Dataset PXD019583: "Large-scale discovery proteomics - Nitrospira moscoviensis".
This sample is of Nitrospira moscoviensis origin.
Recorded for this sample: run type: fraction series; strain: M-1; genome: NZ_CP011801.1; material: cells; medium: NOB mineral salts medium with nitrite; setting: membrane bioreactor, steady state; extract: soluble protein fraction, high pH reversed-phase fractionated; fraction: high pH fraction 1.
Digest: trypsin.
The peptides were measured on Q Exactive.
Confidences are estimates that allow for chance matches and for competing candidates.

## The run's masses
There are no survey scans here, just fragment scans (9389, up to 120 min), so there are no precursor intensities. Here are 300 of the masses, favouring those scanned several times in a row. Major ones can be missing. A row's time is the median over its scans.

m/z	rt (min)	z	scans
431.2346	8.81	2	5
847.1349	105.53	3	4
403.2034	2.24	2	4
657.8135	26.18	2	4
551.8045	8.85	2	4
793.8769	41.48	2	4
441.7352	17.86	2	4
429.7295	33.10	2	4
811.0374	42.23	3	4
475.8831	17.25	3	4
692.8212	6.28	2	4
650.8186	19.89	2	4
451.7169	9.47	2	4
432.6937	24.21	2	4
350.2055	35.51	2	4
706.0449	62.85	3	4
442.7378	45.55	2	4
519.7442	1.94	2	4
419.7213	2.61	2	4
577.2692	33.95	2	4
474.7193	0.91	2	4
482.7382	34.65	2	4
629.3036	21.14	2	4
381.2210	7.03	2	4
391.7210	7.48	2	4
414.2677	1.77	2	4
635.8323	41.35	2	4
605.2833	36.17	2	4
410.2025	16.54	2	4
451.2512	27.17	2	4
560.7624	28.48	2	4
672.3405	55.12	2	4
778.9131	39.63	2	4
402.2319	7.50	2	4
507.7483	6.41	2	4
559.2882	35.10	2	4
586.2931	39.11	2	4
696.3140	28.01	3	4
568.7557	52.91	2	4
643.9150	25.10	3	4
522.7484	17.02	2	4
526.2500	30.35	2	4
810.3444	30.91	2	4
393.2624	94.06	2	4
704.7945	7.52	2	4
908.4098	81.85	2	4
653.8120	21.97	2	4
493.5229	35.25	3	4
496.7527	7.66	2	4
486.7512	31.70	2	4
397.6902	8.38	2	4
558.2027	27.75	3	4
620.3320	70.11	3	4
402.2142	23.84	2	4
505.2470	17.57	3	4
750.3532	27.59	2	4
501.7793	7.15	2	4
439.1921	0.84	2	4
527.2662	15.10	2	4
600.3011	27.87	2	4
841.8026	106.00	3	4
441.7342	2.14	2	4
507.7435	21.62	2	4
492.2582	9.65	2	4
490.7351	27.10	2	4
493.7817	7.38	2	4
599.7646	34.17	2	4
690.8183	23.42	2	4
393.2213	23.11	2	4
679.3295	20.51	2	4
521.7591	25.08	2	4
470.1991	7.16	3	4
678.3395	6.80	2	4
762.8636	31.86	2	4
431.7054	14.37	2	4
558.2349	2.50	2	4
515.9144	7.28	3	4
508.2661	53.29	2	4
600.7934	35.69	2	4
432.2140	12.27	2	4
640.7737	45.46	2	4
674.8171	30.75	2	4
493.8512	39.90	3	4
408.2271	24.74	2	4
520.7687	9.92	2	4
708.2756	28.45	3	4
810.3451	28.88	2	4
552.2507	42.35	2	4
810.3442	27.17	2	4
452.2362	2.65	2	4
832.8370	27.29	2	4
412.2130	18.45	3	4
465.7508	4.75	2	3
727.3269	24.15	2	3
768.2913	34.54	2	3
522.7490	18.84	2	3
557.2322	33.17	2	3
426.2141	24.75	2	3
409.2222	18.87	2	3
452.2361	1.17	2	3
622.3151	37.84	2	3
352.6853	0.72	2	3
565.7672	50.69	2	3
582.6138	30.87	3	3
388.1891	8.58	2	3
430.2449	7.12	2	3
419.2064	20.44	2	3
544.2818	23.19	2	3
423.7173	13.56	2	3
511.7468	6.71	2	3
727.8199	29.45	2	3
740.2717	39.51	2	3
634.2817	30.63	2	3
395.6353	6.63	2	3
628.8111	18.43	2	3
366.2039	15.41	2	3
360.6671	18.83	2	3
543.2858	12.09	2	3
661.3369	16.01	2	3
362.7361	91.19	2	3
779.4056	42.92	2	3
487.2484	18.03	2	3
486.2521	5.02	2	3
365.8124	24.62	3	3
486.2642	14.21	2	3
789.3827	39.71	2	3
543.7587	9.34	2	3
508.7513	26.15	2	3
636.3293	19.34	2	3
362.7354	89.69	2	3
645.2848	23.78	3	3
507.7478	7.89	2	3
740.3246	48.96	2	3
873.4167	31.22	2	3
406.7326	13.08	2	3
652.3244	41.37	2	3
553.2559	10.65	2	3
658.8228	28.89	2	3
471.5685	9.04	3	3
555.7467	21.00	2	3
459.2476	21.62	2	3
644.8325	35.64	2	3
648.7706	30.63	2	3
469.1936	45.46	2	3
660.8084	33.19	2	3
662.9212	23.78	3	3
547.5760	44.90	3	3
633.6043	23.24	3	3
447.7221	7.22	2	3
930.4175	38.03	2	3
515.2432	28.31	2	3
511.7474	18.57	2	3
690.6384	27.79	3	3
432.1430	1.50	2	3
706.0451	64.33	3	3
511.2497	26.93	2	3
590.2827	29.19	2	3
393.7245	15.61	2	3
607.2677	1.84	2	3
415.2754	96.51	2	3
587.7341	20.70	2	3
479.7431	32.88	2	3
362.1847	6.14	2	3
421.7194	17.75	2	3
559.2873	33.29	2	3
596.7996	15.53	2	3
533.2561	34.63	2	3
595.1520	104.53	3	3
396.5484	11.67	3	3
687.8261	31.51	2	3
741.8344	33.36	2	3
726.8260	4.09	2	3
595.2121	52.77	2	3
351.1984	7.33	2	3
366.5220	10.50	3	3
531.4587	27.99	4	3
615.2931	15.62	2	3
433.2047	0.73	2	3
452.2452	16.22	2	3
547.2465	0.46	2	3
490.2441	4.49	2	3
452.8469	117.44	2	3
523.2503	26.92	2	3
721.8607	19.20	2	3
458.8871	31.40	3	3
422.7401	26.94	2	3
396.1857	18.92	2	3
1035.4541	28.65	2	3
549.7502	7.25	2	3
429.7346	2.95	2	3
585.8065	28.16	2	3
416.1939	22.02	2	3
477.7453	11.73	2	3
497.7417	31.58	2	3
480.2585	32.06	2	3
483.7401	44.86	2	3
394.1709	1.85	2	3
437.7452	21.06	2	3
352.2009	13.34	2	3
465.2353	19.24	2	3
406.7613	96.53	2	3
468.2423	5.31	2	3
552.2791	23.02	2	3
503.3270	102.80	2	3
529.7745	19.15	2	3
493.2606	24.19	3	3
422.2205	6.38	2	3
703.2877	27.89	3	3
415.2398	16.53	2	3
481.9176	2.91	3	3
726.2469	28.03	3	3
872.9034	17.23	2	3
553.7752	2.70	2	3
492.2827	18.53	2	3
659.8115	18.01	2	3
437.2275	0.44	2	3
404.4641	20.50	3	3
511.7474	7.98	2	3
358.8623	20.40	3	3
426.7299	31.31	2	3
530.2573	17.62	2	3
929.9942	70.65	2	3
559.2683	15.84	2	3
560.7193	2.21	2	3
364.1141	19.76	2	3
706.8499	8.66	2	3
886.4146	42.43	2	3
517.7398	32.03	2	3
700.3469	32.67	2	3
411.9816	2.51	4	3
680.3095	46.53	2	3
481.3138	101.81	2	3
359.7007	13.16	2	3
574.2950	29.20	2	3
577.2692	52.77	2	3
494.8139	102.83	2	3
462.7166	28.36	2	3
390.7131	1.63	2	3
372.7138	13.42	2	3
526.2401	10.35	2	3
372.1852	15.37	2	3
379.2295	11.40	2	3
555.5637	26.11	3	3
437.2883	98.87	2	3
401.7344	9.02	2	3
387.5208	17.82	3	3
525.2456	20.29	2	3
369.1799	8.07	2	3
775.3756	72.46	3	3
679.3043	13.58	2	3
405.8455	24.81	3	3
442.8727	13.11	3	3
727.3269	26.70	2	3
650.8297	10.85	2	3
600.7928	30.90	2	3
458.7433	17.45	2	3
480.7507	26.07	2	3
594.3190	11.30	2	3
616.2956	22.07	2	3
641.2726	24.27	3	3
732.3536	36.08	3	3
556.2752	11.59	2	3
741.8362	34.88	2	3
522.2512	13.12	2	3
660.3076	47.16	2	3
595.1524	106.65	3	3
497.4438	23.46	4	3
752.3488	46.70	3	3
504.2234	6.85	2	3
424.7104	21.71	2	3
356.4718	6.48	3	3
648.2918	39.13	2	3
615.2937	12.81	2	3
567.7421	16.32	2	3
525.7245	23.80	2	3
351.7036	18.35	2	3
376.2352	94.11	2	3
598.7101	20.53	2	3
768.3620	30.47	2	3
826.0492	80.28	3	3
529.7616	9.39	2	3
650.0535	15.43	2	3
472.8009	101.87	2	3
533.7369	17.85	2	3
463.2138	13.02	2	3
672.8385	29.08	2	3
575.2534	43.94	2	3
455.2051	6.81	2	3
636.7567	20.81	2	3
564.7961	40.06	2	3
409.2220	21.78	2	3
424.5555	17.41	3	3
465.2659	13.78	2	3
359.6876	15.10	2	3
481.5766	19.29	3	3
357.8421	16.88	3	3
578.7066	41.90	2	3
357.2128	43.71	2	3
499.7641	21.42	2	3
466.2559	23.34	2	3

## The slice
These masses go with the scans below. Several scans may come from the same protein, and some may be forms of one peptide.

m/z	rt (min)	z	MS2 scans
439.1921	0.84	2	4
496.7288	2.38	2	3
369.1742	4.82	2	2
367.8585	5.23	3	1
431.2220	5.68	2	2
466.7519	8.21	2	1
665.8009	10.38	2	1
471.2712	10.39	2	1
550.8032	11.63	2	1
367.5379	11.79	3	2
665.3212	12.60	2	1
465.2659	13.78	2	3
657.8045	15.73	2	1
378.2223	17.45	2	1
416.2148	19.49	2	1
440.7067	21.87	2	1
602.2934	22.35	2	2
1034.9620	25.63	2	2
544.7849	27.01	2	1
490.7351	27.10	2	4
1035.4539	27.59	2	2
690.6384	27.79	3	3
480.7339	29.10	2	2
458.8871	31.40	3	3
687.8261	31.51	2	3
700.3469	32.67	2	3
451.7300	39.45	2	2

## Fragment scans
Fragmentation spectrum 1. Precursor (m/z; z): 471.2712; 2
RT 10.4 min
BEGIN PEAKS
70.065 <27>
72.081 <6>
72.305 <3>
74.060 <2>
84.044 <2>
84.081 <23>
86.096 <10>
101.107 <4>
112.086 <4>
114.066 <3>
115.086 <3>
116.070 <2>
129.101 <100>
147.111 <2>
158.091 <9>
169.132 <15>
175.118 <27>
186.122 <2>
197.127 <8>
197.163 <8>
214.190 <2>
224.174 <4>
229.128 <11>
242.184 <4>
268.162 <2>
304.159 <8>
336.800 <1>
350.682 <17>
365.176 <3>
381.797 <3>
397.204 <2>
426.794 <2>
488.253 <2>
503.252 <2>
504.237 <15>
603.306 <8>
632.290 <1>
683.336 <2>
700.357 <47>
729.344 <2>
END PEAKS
Candidate peptides:
* KIPVAEER - 99%
What each peak is:
mz,ion
175.118,y1
304.159,y2
504.237,y4
603.306,y5
700.357,y6
350.682,y6^2
242.184,b2
158.091,y1-17
683.336,y6-17
224.174,b2-18
101.107,a1
214.190,a2
169.132,int PV-28
197.127,int PV
268.162,int PVA
397.204,int PVAE
70.065,imm. P
72.081,imm. V
84.044,imm. E-18
84.081,imm. K-17
86.096,imm. L/I
112.086,imm. R-17

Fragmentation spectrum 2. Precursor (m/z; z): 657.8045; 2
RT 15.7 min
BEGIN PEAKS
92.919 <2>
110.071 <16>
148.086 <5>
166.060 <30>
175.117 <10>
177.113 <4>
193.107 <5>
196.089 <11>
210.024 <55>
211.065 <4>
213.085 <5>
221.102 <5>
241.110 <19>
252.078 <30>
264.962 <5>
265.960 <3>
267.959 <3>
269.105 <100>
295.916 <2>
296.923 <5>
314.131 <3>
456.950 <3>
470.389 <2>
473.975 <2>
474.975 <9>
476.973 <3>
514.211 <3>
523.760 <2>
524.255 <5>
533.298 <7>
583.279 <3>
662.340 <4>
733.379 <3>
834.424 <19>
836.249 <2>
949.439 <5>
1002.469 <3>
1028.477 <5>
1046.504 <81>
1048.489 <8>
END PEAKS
Candidate peptides:
* MHPDTAESATVR - 99%
What each peak is:
mz,ion
175.117,y1
533.298,y5
662.340,y6
733.379,y7
834.424,y8
1046.504,y10
523.760,y10^2
269.105,b2
583.279,y11-18^2
241.110,a2
213.085,int PD
314.131,int PDT
514.211,int PDTAE
110.071,imm. H

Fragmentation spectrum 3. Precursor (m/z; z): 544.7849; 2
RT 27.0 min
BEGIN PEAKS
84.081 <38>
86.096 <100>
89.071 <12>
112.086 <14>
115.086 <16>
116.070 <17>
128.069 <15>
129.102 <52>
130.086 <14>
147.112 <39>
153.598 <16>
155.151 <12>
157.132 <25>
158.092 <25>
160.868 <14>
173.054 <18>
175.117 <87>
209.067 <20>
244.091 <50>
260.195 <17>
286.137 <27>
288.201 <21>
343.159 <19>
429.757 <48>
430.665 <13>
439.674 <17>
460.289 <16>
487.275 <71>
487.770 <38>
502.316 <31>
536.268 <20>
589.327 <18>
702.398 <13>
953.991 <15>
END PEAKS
Candidate peptides: no reliable match

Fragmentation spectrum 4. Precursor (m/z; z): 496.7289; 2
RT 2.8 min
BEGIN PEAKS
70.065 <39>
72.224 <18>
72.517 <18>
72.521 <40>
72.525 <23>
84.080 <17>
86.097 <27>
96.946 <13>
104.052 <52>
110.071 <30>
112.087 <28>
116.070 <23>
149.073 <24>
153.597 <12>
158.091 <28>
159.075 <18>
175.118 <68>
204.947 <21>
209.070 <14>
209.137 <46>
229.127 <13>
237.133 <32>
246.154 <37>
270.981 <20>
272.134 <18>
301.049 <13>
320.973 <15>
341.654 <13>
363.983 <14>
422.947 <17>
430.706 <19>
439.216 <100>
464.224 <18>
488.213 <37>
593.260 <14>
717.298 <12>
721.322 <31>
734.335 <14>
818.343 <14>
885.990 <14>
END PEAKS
Candidate peptides:
* DRQESMAR - 99%
What each peak is:
mz,ion
175.118,y1
246.154,y2
464.224,y4
721.322,y6
439.216,y7^2
272.134,b2
818.343,b7
158.091,y1-17
229.127,y2-17
430.706,y7-17^2
488.213,precursor-17^2
104.052,imm. M
112.087,imm. R-17

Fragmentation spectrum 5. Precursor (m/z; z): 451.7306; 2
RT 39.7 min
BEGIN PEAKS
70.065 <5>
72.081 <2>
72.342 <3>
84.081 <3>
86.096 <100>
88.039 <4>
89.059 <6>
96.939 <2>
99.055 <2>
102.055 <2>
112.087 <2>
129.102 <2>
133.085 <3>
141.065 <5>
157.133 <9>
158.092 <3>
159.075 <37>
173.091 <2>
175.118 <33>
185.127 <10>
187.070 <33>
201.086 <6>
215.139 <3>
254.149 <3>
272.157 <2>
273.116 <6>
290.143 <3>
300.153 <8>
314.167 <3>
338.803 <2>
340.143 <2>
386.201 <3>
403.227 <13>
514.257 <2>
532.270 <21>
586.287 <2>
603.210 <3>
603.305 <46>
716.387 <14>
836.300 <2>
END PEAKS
Candidate peptides:
* DALAEIDR - 99%
What each peak is:
mz,ion
175.118,y1
290.143,y2
403.227,y3
532.270,y4
603.305,y5
716.387,y6
187.070,b2
300.153,b3
158.092,y1-17
273.116,y2-17
386.201,y3-17
514.257,y4-18
88.039,a1
159.075,a2
272.157,a3
157.133,int AL-28
173.091,int AE-28
185.127,int AL
201.086,int AE
314.167,int LAE
86.096,imm. L/I
102.055,imm. E
112.087,imm. R-17

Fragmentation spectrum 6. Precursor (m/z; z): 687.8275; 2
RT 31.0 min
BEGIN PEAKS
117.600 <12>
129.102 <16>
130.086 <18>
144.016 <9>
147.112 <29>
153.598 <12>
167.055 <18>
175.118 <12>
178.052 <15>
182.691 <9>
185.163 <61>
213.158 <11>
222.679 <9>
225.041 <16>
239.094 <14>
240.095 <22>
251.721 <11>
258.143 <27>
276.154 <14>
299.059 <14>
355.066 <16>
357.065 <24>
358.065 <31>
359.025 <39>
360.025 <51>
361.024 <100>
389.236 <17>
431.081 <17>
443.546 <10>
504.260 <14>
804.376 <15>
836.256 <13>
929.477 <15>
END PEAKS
Candidate peptides:
* VLNEDHYDLEK - 99%
What each peak is:
mz,ion
147.112,y1
276.154,y2
389.236,y3
504.260,y4
804.376,y6
213.158,b2
129.102,y1-18
130.086,y1-17
258.143,y2-18
185.163,a2

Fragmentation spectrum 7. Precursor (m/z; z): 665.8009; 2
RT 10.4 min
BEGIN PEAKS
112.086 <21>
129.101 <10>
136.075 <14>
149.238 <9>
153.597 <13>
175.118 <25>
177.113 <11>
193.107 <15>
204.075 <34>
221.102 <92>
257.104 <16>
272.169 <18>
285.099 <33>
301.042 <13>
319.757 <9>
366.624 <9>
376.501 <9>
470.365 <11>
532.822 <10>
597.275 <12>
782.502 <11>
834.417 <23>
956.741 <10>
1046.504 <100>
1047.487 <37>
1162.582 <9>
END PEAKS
Relative to scan 2, this peptide measures about 15.99 Da heavier. The peaks in common include scan 2's y1, y8 and y10. Moved by the same mass: that scan's b2 to 285.099.
Candidate peptides:
* M[Oxidation]HPDTAESATVR - 90%
What each peak is:
mz,ion
175.118,y1
834.417,y8
1046.504,y10
285.099,b2
221.102,b2-64
257.104,a2
112.086,imm. R-17

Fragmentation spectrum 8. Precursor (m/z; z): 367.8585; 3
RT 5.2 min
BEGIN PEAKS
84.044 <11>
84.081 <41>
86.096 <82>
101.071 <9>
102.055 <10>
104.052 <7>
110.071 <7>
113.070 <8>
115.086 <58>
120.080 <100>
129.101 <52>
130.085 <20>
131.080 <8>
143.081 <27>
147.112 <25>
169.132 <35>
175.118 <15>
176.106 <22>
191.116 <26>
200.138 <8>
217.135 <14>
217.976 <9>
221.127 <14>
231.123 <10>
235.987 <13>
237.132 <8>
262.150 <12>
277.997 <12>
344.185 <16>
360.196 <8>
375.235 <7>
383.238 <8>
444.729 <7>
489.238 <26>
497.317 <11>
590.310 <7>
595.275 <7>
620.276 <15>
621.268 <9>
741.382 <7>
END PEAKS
Candidate peptides:
* AAAFDDKHVK - 99%
What each peak is:
mz,ion
147.112,y1
383.238,y3
741.382,y6
444.729,y7^2
143.081,b2
129.101,y1-18
130.085,y1-17
115.086,a2
84.081,imm. K-17
110.071,imm. H
120.080,imm. F

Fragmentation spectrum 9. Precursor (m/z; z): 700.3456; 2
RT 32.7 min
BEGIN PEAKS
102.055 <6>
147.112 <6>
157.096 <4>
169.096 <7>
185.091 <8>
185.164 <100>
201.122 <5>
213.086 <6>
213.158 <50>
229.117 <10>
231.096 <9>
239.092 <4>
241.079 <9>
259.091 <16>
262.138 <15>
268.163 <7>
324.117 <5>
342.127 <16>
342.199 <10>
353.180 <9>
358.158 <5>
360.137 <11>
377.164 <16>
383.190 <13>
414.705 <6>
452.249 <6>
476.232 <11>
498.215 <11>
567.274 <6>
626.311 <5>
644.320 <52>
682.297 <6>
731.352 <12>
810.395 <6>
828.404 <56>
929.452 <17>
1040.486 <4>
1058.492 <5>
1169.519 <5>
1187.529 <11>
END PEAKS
Candidate peptides:
* LVEETPSPAVDDK - 99%
What each peak is:
mz,ion
147.112,y1
262.138,y2
377.164,y3
476.232,y4
644.320,y6
731.352,y7
828.404,y8
414.705,y8^2
929.452,y9
1058.492,y10
1187.529,y11
213.158,b2
342.199,b3
360.137,y3-17
626.311,y6-18
810.395,y8-18
1040.486,y10-18
1169.519,y11-18
185.164,a2
157.096,int PS-28
169.096,int PA
185.091,int PS
201.122,int VE-28
213.086,int ET-18
229.117,int VE
231.096,int ET
241.079,int EE-18
259.091,int EE
268.163,int PAV
353.180,int PSPA
358.158,int VEE
383.190,int TPSP
452.249,int PSPAV
498.215,int PAVDD
567.274,int PSPAVD
102.055,imm. E

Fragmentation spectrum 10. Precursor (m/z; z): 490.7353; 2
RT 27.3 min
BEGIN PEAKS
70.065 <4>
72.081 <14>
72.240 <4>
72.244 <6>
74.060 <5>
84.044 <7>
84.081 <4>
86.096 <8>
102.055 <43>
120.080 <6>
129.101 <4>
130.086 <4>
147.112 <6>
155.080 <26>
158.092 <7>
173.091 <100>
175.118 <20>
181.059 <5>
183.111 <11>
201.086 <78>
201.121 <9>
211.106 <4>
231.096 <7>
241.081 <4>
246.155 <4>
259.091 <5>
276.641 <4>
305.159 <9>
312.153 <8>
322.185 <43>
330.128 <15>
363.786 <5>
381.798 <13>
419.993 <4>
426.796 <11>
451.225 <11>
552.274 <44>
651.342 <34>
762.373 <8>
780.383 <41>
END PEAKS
Candidate peptides:
* AEEVTEFR - 99%
What each peak is:
mz,ion
175.118,y1
322.185,y2
451.225,y3
552.274,y4
276.641,y4^2
651.342,y5
780.383,y6
201.086,b2
330.128,b3
158.092,y1-17
305.159,y2-17
762.373,y6-18
173.091,a2
183.111,int VT-18
201.121,int VT
231.096,int TE
241.081,int EE-18
259.091,int EE
72.081,imm. V
74.060,imm. T
84.044,imm. E-18
102.055,imm. E
120.080,imm. F

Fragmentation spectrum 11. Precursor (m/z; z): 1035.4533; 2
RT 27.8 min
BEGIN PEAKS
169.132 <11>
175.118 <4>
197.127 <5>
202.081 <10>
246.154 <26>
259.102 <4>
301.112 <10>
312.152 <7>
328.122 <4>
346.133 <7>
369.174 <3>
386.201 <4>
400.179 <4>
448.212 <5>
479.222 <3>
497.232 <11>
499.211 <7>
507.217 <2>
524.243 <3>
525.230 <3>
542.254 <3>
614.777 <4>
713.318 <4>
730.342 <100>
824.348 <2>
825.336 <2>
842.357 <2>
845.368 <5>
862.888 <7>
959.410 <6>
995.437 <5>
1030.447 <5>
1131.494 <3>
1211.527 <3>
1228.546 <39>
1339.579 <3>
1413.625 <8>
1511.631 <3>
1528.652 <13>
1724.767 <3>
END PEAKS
Candidate peptides:
* NSGSPVN[Deamidated]GQPTANDPGQSDAR - 99%
What each peak is:
mz,ion
175.118,y1
246.154,y2
448.212,y4
730.342,y7
845.368,y8
959.410,y9
1030.447,y10
1131.494,y11
1228.546,y12
614.777,y12^2
1413.625,y14
1528.652,y15
1724.767,y17
862.888,y17^2
202.081,b2
259.102,b3
346.133,b4
542.254,b6
842.357,b9
713.318,y7-17
507.217,y10-17^2
1211.527,y12-17
1339.579,y13-17
1511.631,y15-17
328.122,b4-18
524.243,b6-18
525.230,b6-17
824.348,b9-18
825.336,b9-17
169.132,int PV-28
197.127,int PV
301.112,int N[Deamidated]GQ
312.152,int PVN[Deamidated]
369.174,int PVN[Deamidated]G
400.179,int VN[Deamidated]GQ
497.232,int PVN[Deamidated]GQ
499.211,int PTAND

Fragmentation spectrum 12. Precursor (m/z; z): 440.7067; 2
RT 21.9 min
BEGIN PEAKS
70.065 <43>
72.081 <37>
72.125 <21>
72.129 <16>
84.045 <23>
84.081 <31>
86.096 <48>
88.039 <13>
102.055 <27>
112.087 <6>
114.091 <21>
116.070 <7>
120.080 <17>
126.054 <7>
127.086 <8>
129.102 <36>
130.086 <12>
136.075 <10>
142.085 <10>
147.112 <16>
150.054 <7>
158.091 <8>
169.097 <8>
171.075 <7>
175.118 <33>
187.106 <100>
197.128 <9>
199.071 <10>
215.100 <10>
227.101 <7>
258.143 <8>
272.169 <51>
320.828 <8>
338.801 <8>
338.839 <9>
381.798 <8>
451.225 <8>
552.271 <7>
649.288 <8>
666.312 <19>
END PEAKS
Candidate peptides:
* DVNTFER - 70%
What each peak is:
mz,ion
175.118,y1
451.225,y3
552.271,y4
666.312,y5
215.100,b2
158.091,y1-17
649.288,y5-17
88.039,a1
187.106,a2
72.081,imm. V
84.045,imm. E-18
102.055,imm. E
112.087,imm. R-17
120.080,imm. F

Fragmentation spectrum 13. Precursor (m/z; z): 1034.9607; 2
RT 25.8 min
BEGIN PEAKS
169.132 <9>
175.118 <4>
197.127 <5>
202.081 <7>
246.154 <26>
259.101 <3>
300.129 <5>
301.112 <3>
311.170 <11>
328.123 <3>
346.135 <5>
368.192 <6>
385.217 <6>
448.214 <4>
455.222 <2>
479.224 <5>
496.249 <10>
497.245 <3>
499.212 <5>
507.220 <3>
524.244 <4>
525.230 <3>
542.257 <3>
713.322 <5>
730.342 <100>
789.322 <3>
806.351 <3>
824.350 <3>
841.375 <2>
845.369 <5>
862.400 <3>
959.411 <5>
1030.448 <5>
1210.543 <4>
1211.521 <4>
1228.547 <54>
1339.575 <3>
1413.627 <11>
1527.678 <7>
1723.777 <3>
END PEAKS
Against scan 11, the neutral mass is about 0.99 Da lighter. Recurring here: scan 11's y2, y4, y7, y8, y9, y10, y12 and y14. Shifted by that mass, divided by the ion's charge: that scan's b9 to 841.375, y15 to 1527.678, y17 to 1723.777, y17^2 to 862.400.
Candidate peptides:
* NSGSPVNGQPTANDPGQSDAR - 99%
What each peak is:
mz,ion
175.118,y1
246.154,y2
448.214,y4
730.342,y7
845.369,y8
959.411,y9
1030.448,y10
1228.547,y12
1413.627,y14
1527.678,y15
1723.777,y17
862.400,y17^2
202.081,b2
259.101,b3
346.135,b4
542.257,b6
713.322,b8
841.375,b9
1339.575,b14
507.220,y10-17^2
1210.543,y12-18
1211.521,y12-17
328.123,b4-18
524.244,b6-18
525.230,b6-17
824.350,b9-17
169.132,int PV-28
197.127,int PV
300.129,int NGQ
301.112,int AND
311.170,int PVN
368.192,int PVNG
496.249,int PVNGQ
499.212,int PTAND

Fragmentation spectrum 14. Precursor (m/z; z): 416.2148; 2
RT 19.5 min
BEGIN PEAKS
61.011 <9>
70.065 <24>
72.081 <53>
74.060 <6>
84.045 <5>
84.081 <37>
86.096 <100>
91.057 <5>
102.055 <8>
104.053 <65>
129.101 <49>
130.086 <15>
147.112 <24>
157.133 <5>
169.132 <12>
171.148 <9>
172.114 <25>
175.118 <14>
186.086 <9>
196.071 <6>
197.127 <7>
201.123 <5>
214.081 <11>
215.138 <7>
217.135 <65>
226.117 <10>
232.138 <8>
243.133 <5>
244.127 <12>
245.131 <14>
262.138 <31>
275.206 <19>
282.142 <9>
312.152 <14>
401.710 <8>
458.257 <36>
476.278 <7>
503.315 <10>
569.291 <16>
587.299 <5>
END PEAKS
Candidate peptides:
* MLEPVDK - 95%
What each peak is:
mz,ion
147.112,y1
262.138,y2
458.257,y4
587.299,y5
245.131,b2
129.101,y1-18
130.086,y1-17
244.127,y2-18
569.291,y5-18
217.135,a2
169.132,int PV-28
197.127,int PV
215.138,int LE-28
243.133,int LE
312.152,int PVD
70.065,imm. P
72.081,imm. V
84.045,imm. E-18
84.081,imm. K-17
86.096,imm. L/I
102.055,imm. E
104.053,imm. M

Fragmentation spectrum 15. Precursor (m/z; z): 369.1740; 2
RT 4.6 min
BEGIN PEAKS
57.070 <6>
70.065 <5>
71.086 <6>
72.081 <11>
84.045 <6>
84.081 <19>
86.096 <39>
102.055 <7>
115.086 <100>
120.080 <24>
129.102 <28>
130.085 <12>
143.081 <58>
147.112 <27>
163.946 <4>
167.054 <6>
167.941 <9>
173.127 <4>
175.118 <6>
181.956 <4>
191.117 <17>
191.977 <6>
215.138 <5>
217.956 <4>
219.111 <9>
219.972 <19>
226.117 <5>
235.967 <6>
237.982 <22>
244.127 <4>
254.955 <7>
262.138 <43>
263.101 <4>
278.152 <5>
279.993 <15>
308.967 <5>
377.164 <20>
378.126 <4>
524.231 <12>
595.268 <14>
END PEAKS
Against scan 8, this peptide measures about 364.22 Da lighter. Recurring here: scan 8's b2 and y1. Shifted by that mass: scan 8's y6 to 377.164 (y3 here).
Candidate peptides:
* AAAFDDK - 99%
What each peak is:
mz,ion
147.112,y1
262.138,y2
377.164,y3
524.231,y4
595.268,y5
143.081,b2
129.102,y1-18
130.085,y1-17
244.127,y2-18
115.086,a2
191.117,int AF-28
219.111,int AF
263.101,int FD
378.126,int FDD
84.081,imm. K-17
120.080,imm. F

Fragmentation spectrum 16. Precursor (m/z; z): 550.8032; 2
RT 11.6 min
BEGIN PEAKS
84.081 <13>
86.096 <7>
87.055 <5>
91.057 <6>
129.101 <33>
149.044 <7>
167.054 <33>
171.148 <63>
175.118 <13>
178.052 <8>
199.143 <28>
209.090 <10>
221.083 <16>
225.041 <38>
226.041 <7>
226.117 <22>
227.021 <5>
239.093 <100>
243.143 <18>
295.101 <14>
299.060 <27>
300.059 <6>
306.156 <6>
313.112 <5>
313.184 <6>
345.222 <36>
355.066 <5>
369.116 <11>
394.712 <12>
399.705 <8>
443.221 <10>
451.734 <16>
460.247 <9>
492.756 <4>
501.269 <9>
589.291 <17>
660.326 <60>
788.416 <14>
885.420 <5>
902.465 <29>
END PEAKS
Candidate peptides:
* VVNKAEDLGR - 99%
What each peak is:
mz,ion
175.118,y1
345.222,y3
460.247,y4
589.291,y5
660.326,y6
788.416,y7
394.712,y7^2
902.465,y8
451.734,y8^2
501.269,y9^2
199.143,b2
313.184,b3
443.221,y4-17
492.756,y9-17^2
171.148,a2
243.143,int NK
84.081,imm. K-17
86.096,imm. L/I
87.055,imm. N

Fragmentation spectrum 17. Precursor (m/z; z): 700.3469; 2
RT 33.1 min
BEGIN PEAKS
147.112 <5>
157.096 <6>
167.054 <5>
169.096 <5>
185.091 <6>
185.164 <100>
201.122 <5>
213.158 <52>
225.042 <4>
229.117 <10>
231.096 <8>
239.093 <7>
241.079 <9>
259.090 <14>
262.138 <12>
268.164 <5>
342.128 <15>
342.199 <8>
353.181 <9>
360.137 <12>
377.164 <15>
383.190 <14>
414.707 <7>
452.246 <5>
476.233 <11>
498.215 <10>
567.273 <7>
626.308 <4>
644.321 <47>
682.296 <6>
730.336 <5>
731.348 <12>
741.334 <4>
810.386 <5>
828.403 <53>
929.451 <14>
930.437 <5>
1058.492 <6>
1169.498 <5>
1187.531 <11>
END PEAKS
Same precursor as scan 9 and at about the same time. Shared peaks include that scan's y4, y6, y7, y8, y8^2, y9, y10 and y11.
Candidate peptides:
* LVEETPSPAVDDK - 99%
What each peak is:
mz,ion
147.112,y1
262.138,y2
377.164,y3
476.233,y4
644.321,y6
731.348,y7
828.403,y8
414.707,y8^2
929.451,y9
1058.492,y10
1187.531,y11
213.158,b2
342.199,b3
360.137,y3-17
626.308,y6-18
810.386,y8-18
185.164,a2
157.096,int PS-28
169.096,int PA
185.091,int PS
201.122,int VE-28
229.117,int VE
231.096,int ET
241.079,int EE-18
259.090,int EE
268.164,int PAV
353.181,int PSPA
383.190,int TPSP
452.246,int PSPAV
498.215,int PAVDD
567.273,int PSPAVD

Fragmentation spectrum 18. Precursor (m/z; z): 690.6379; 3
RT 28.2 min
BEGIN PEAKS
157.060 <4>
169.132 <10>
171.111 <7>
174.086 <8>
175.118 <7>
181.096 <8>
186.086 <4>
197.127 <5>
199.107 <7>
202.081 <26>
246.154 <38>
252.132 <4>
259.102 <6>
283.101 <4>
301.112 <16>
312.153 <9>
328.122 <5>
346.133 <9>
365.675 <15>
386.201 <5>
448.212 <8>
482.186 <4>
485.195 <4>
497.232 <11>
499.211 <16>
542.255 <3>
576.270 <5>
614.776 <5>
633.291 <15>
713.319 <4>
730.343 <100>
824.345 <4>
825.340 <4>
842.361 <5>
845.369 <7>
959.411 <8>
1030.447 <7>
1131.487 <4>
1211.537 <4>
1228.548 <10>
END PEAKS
Same neutral mass as scan 11, at another charge and at about the same time. The peaks in common include scan 11's y4, y7, y8, y9, y10, y11, y12 and y12^2.
Candidate peptides:
* NSGSPVN[Deamidated]GQPTANDPGQSDAR - 95%
What each peak is:
mz,ion
175.118,y1
246.154,y2
181.096,y3^2
448.212,y4
576.270,y5
633.291,y6
730.343,y7
365.675,y7^2
845.369,y8
959.411,y9
1030.447,y10
1131.487,y11
1228.548,y12
614.776,y12^2
202.081,b2
259.102,b3
346.133,b4
542.255,b6
842.361,b9
713.319,y7-17
328.122,b4-18
824.345,b9-18
174.086,a2
169.132,int PV-28
171.111,int PT-28
186.086,int GQ
197.127,int PV
199.107,int PT
301.112,int N[Deamidated]GQ
312.153,int PVN[Deamidated]
485.195,int PGQSD
497.232,int PVN[Deamidated]GQ
499.211,int PTAND

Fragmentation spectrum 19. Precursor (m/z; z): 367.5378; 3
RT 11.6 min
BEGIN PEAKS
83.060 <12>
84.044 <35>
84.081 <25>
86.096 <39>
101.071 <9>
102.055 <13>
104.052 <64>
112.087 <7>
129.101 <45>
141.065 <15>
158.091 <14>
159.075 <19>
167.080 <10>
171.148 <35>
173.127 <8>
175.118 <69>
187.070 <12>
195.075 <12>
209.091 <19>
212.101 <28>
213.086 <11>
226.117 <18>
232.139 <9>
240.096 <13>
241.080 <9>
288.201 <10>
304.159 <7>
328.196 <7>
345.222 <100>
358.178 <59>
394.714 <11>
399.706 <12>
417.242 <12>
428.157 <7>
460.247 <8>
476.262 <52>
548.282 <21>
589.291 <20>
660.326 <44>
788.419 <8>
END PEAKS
Same neutral mass as scan 16, at another charge and at about the same time. Shared peaks include scan 16's y1, y3, y4, y5, y6, y7 and y7^2.
Candidate peptides:
* VVNKAEDLGR - 99%
What each peak is:
mz,ion
175.118,y1
232.139,y2
345.222,y3
460.247,y4
589.291,y5
660.326,y6
788.419,y7
394.714,y7^2
158.091,y1-17
328.196,y3-17
171.148,a2
84.044,imm. E-18
84.081,imm. K-17
86.096,imm. L/I
102.055,imm. E
112.087,imm. R-17

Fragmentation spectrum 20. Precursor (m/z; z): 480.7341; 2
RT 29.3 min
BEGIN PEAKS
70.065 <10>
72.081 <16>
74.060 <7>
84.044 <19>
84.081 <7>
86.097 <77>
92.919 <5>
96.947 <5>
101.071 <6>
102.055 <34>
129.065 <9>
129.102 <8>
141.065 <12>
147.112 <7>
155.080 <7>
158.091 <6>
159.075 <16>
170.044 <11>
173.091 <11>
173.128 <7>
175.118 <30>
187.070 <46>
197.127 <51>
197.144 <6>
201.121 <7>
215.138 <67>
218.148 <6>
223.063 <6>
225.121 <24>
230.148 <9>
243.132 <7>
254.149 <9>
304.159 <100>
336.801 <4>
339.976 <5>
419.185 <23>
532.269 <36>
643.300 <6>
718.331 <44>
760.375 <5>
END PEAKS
Candidate peptides:
* ELGELDER - 98%
What each peak is:
mz,ion
175.118,y1
304.159,y2
419.185,y3
532.269,y4
718.331,y6
243.132,b2
158.091,y1-17
643.300,y5-18
225.121,b2-18
102.055,a1
215.138,a2
159.075,int GE-28
187.070,int GE
84.044,imm. E-18
86.097,imm. L/I

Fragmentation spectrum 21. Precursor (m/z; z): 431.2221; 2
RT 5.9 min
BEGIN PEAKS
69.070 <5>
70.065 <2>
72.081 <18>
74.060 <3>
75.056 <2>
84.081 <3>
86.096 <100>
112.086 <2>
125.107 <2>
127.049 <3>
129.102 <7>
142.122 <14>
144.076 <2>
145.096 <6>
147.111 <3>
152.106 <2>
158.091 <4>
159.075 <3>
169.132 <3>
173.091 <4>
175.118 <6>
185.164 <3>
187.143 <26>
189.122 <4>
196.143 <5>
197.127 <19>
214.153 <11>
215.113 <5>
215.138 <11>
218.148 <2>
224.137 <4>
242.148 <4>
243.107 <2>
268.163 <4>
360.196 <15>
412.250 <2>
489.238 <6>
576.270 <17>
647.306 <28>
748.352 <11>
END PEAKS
Candidate peptides:
* ITASEGAGR - 99%
What each peak is:
mz,ion
175.118,y1
360.196,y4
489.238,y5
576.270,y6
647.306,y7
748.352,y8
215.138,b2
158.091,y1-17
215.113,y2-17
197.127,b2-18
268.163,b3-18
187.143,a2
145.096,int TA-28
159.075,int AS
173.091,int TA
74.060,imm. T
86.096,imm. L/I
112.086,imm. R-17

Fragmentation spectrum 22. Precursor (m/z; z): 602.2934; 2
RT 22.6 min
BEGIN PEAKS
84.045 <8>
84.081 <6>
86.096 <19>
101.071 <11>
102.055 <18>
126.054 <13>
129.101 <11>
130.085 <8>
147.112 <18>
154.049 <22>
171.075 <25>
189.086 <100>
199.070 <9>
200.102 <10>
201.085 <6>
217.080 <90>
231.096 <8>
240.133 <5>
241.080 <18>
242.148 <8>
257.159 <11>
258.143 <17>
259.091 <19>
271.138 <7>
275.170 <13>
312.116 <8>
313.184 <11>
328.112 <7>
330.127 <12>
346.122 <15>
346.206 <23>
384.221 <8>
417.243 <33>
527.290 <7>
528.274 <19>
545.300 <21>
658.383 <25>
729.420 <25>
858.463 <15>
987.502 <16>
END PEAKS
Candidate peptides:
* SEEEALQAAQK - 99%
What each peak is:
mz,ion
147.112,y1
275.170,y2
346.206,y3
417.243,y4
545.300,y5
658.383,y6
729.420,y7
858.463,y8
987.502,y9
217.080,b2
346.122,b3
129.101,y1-18
130.085,y1-17
257.159,y2-18
258.143,y2-17
528.274,y5-17
199.070,b2-18
328.112,b3-18
189.086,a2
200.102,int QA
201.085,int EA
231.096,int EE-28
241.080,int EE-18
242.148,int LQ
259.091,int EE
271.138,int QAA
312.116,int EEA-18
313.184,int ALQ
330.127,int EEA
384.221,int ALQA
84.045,imm. E-18
84.081,imm. K-17
86.096,imm. L/I
101.071,imm. Q
102.055,imm. E

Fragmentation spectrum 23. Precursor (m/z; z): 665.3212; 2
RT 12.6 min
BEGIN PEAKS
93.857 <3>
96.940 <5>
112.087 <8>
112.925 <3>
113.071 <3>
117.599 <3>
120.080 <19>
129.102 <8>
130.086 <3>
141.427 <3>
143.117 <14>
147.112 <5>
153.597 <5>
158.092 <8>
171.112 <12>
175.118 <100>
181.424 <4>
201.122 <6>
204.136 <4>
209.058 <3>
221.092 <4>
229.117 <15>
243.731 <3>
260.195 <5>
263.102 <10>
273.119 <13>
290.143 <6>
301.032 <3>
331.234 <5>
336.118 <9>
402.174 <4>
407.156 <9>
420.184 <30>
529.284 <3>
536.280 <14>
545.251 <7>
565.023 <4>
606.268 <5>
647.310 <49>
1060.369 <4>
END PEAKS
Candidate peptides: no confident match

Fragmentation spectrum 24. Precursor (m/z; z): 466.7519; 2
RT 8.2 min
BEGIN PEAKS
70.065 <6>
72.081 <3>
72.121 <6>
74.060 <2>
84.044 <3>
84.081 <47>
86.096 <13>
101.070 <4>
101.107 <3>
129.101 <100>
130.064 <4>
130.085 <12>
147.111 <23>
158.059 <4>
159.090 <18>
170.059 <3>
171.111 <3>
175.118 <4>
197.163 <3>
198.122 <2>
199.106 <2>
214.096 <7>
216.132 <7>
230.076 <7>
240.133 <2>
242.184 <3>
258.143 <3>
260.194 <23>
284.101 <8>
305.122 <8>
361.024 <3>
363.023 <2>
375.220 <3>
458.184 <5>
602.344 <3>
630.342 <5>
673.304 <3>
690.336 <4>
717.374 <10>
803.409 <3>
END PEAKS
Candidate peptides:
* SKDNLDLK - 99%
What each peak is:
mz,ion
147.111,y1
260.194,y2
375.220,y3
602.344,y5
717.374,y6
216.132,b2
673.304,b6
129.101,y1-18
130.085,y1-17
242.184,y2-18
198.122,b2-18
199.106,b2-17
214.096,b4-18^2
458.184,int DNLD
84.081,imm. K-17
86.096,imm. L/I
101.107,imm. K

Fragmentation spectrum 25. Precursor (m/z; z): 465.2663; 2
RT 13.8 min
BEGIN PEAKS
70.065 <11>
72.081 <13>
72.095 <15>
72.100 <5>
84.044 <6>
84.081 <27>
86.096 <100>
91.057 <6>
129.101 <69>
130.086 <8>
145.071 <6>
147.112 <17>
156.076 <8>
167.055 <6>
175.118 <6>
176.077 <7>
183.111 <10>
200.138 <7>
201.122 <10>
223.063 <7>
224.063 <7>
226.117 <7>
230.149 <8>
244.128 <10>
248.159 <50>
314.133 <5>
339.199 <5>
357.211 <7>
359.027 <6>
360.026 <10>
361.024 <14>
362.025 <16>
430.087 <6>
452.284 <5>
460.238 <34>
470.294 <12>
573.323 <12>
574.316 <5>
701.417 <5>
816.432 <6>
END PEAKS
Candidate peptides:
* IDKLPDTK - 99%
What each peak is:
mz,ion
147.112,y1
248.159,y2
460.238,y4
573.323,y5
701.417,y6
357.211,b3
470.294,b4
129.101,y1-18
130.086,y1-17
230.149,y2-18
339.199,b3-18
452.284,b4-18
201.122,a2
244.128,int DK
314.133,int PDT
70.065,imm. P
84.081,imm. K-17
86.096,imm. L/I

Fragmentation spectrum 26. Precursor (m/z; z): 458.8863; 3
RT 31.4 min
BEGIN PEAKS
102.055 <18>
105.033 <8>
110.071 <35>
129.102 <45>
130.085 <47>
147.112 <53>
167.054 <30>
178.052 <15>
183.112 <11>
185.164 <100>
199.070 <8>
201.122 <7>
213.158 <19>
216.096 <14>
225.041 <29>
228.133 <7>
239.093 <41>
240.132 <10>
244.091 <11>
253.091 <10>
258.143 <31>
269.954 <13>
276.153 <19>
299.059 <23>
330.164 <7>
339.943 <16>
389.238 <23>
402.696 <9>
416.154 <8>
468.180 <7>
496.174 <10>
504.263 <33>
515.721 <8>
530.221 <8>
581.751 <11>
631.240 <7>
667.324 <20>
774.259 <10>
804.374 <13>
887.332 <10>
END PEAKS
The same neutral mass as scan 6, at another charge and at about the same time. Shared peaks include that scan's b2, y1, y2, y3 and y4.
Candidate peptides:
* VLNEDHYDLEK - 99%
What each peak is:
mz,ion
147.112,y1
276.153,y2
389.238,y3
504.263,y4
667.324,y5
402.696,y6^2
581.751,y9^2
213.158,b2
129.102,y1-18
130.085,y1-17
258.143,y2-18
515.721,y8-18^2
185.164,a2
216.096,int NE-28
228.133,int LN
244.091,int NE
253.091,int DH
416.154,int DHY
496.174,int NEDH
102.055,imm. E
110.071,imm. H

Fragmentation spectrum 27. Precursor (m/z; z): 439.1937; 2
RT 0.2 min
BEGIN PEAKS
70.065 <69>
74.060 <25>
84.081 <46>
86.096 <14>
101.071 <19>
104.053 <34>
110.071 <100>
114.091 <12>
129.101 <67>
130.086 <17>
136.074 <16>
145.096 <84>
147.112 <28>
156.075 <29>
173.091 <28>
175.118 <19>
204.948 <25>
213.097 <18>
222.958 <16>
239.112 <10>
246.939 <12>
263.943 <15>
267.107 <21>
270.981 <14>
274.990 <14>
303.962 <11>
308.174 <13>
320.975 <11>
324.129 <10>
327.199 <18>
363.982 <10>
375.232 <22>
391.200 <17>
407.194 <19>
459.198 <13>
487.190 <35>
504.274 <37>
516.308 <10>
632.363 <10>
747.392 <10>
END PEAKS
Candidate peptides:
* HEGYPM[Oxidation]K - 95%
What each peak is:
mz,ion
147.112,y1
391.200,y3
267.107,b2
324.129,b3
487.190,b4
129.101,y1-18
130.086,y1-17
327.199,y3-64
239.112,a2
459.198,a4
407.194,precursor-64^2
70.065,imm. P
84.081,imm. K-17
104.053,imm. M
110.071,imm. H
136.074,imm. Y
Probably mixed in: MDKETVR [z=2] - y1 175.118, y3 375.232, y4 504.274, y5 632.363, y6 747.392

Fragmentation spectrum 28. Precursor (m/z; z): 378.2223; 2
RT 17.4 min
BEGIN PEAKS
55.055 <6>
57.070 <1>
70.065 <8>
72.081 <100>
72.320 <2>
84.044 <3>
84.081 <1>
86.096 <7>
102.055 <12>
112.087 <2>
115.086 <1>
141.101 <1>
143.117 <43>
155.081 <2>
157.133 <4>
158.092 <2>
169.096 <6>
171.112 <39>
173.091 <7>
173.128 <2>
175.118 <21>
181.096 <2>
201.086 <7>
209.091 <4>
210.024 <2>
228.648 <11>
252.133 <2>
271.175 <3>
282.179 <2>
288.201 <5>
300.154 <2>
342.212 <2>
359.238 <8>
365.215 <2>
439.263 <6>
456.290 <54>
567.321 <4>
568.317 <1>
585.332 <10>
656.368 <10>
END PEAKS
Candidate peptides:
* VAEPAIR - 99%
What each peak is:
mz,ion
175.118,y1
288.201,y2
359.238,y3
456.290,y4
228.648,y4^2
585.332,y5
656.368,y6
171.112,b2
300.154,b3
158.092,y1-17
271.175,y2-17
342.212,y3-17
439.263,y4-17
567.321,y5-18
143.117,a2
141.101,int PA-28
169.096,int PA
173.091,int AE-28
201.086,int AE
282.179,int PAI
70.065,imm. P
72.081,imm. V
84.044,imm. E-18
86.096,imm. L/I
102.055,imm. E
112.087,imm. R-17

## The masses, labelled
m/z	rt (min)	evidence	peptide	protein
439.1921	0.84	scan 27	HEGYPM[Oxidation]K	Uncharacterized protein (A0A0K2G824)
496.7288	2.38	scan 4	DRQESMAR	accC
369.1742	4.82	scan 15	AAAFDDK	Uncharacterized protein (A0A0K2G824)
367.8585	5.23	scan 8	AAAFDDKHVK	Uncharacterized protein (A0A0K2G824)
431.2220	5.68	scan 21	ITASEGAGR	Uncharacterized protein (A0A0K2G824)
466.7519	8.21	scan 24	SKDNLDLK	lon
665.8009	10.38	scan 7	M[Oxidation]HPDTAESATVR	lon
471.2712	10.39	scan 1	KIPVAEER	ilvE
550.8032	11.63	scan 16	VVNKAEDLGR	accC
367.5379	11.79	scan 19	VVNKAEDLGR	accC
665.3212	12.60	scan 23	unassigned	-
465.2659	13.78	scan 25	IDKLPDTK	lon
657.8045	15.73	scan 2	MHPDTAESATVR	lon
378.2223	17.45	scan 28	VAEPAIR	lon
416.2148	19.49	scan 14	MLEPVDK	ilvE
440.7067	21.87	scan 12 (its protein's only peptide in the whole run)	DVNTFER (uncertain)	Thioredoxin domain-containing protein (A0A0K2G6I3), if the peptide is right (rests on one peptide)
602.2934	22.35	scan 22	SEEEALQAAQK	accC
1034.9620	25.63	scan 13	NSGSPVNGQPTANDPGQSDAR	Uncharacterized protein (A0A0K2G824)
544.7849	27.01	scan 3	unassigned	-
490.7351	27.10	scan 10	AEEVTEFR	lon
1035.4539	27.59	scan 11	NSGSPVN[Deamidated]GQPTANDPGQSDAR	Uncharacterized protein (A0A0K2G824)
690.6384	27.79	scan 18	NSGSPVN[Deamidated]GQPTANDPGQSDAR	Uncharacterized protein (A0A0K2G824)
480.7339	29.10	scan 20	ELGELDER	lon
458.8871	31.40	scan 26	VLNEDHYDLEK	lon
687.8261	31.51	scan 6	VLNEDHYDLEK	lon
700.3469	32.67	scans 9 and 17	LVEETPSPAVDDK	accC
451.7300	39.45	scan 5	DALAEIDR	ileS

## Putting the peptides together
- Scans 1 and 14: 2 peptides of Branched-chain-amino-acid aminotransferase (ilvE, A0A0K2GA12). These scans cover residues 1-7 and 231-238 of its 304 residues.
- Scans 2, 6, 7, 10, 20, 24, 25, 26 and 28: 7 peptides of Lon protease (lon, A0A0K2GGH6). These scans cover residues 124-131, 252-267, 293-304, 319-326, 331-341 and 536-542 of its 835 residues.
- Scans 4, 9, 16, 17, 19 and 22: 4 peptides of Biotin carboxylase (accC, A0A0K2GCB2). These scans cover residues 140-150, 170-179, 238-250 and 394-401 of its 446 residues.
- Scans 8, 11, 13, 15, 18, 21 and 27: 5 peptides of Uncharacterized protein (NITMOv2_0568, A0A0K2G824). These scans cover residues 31-58, 66-75 and 86-94 of its 122 residues.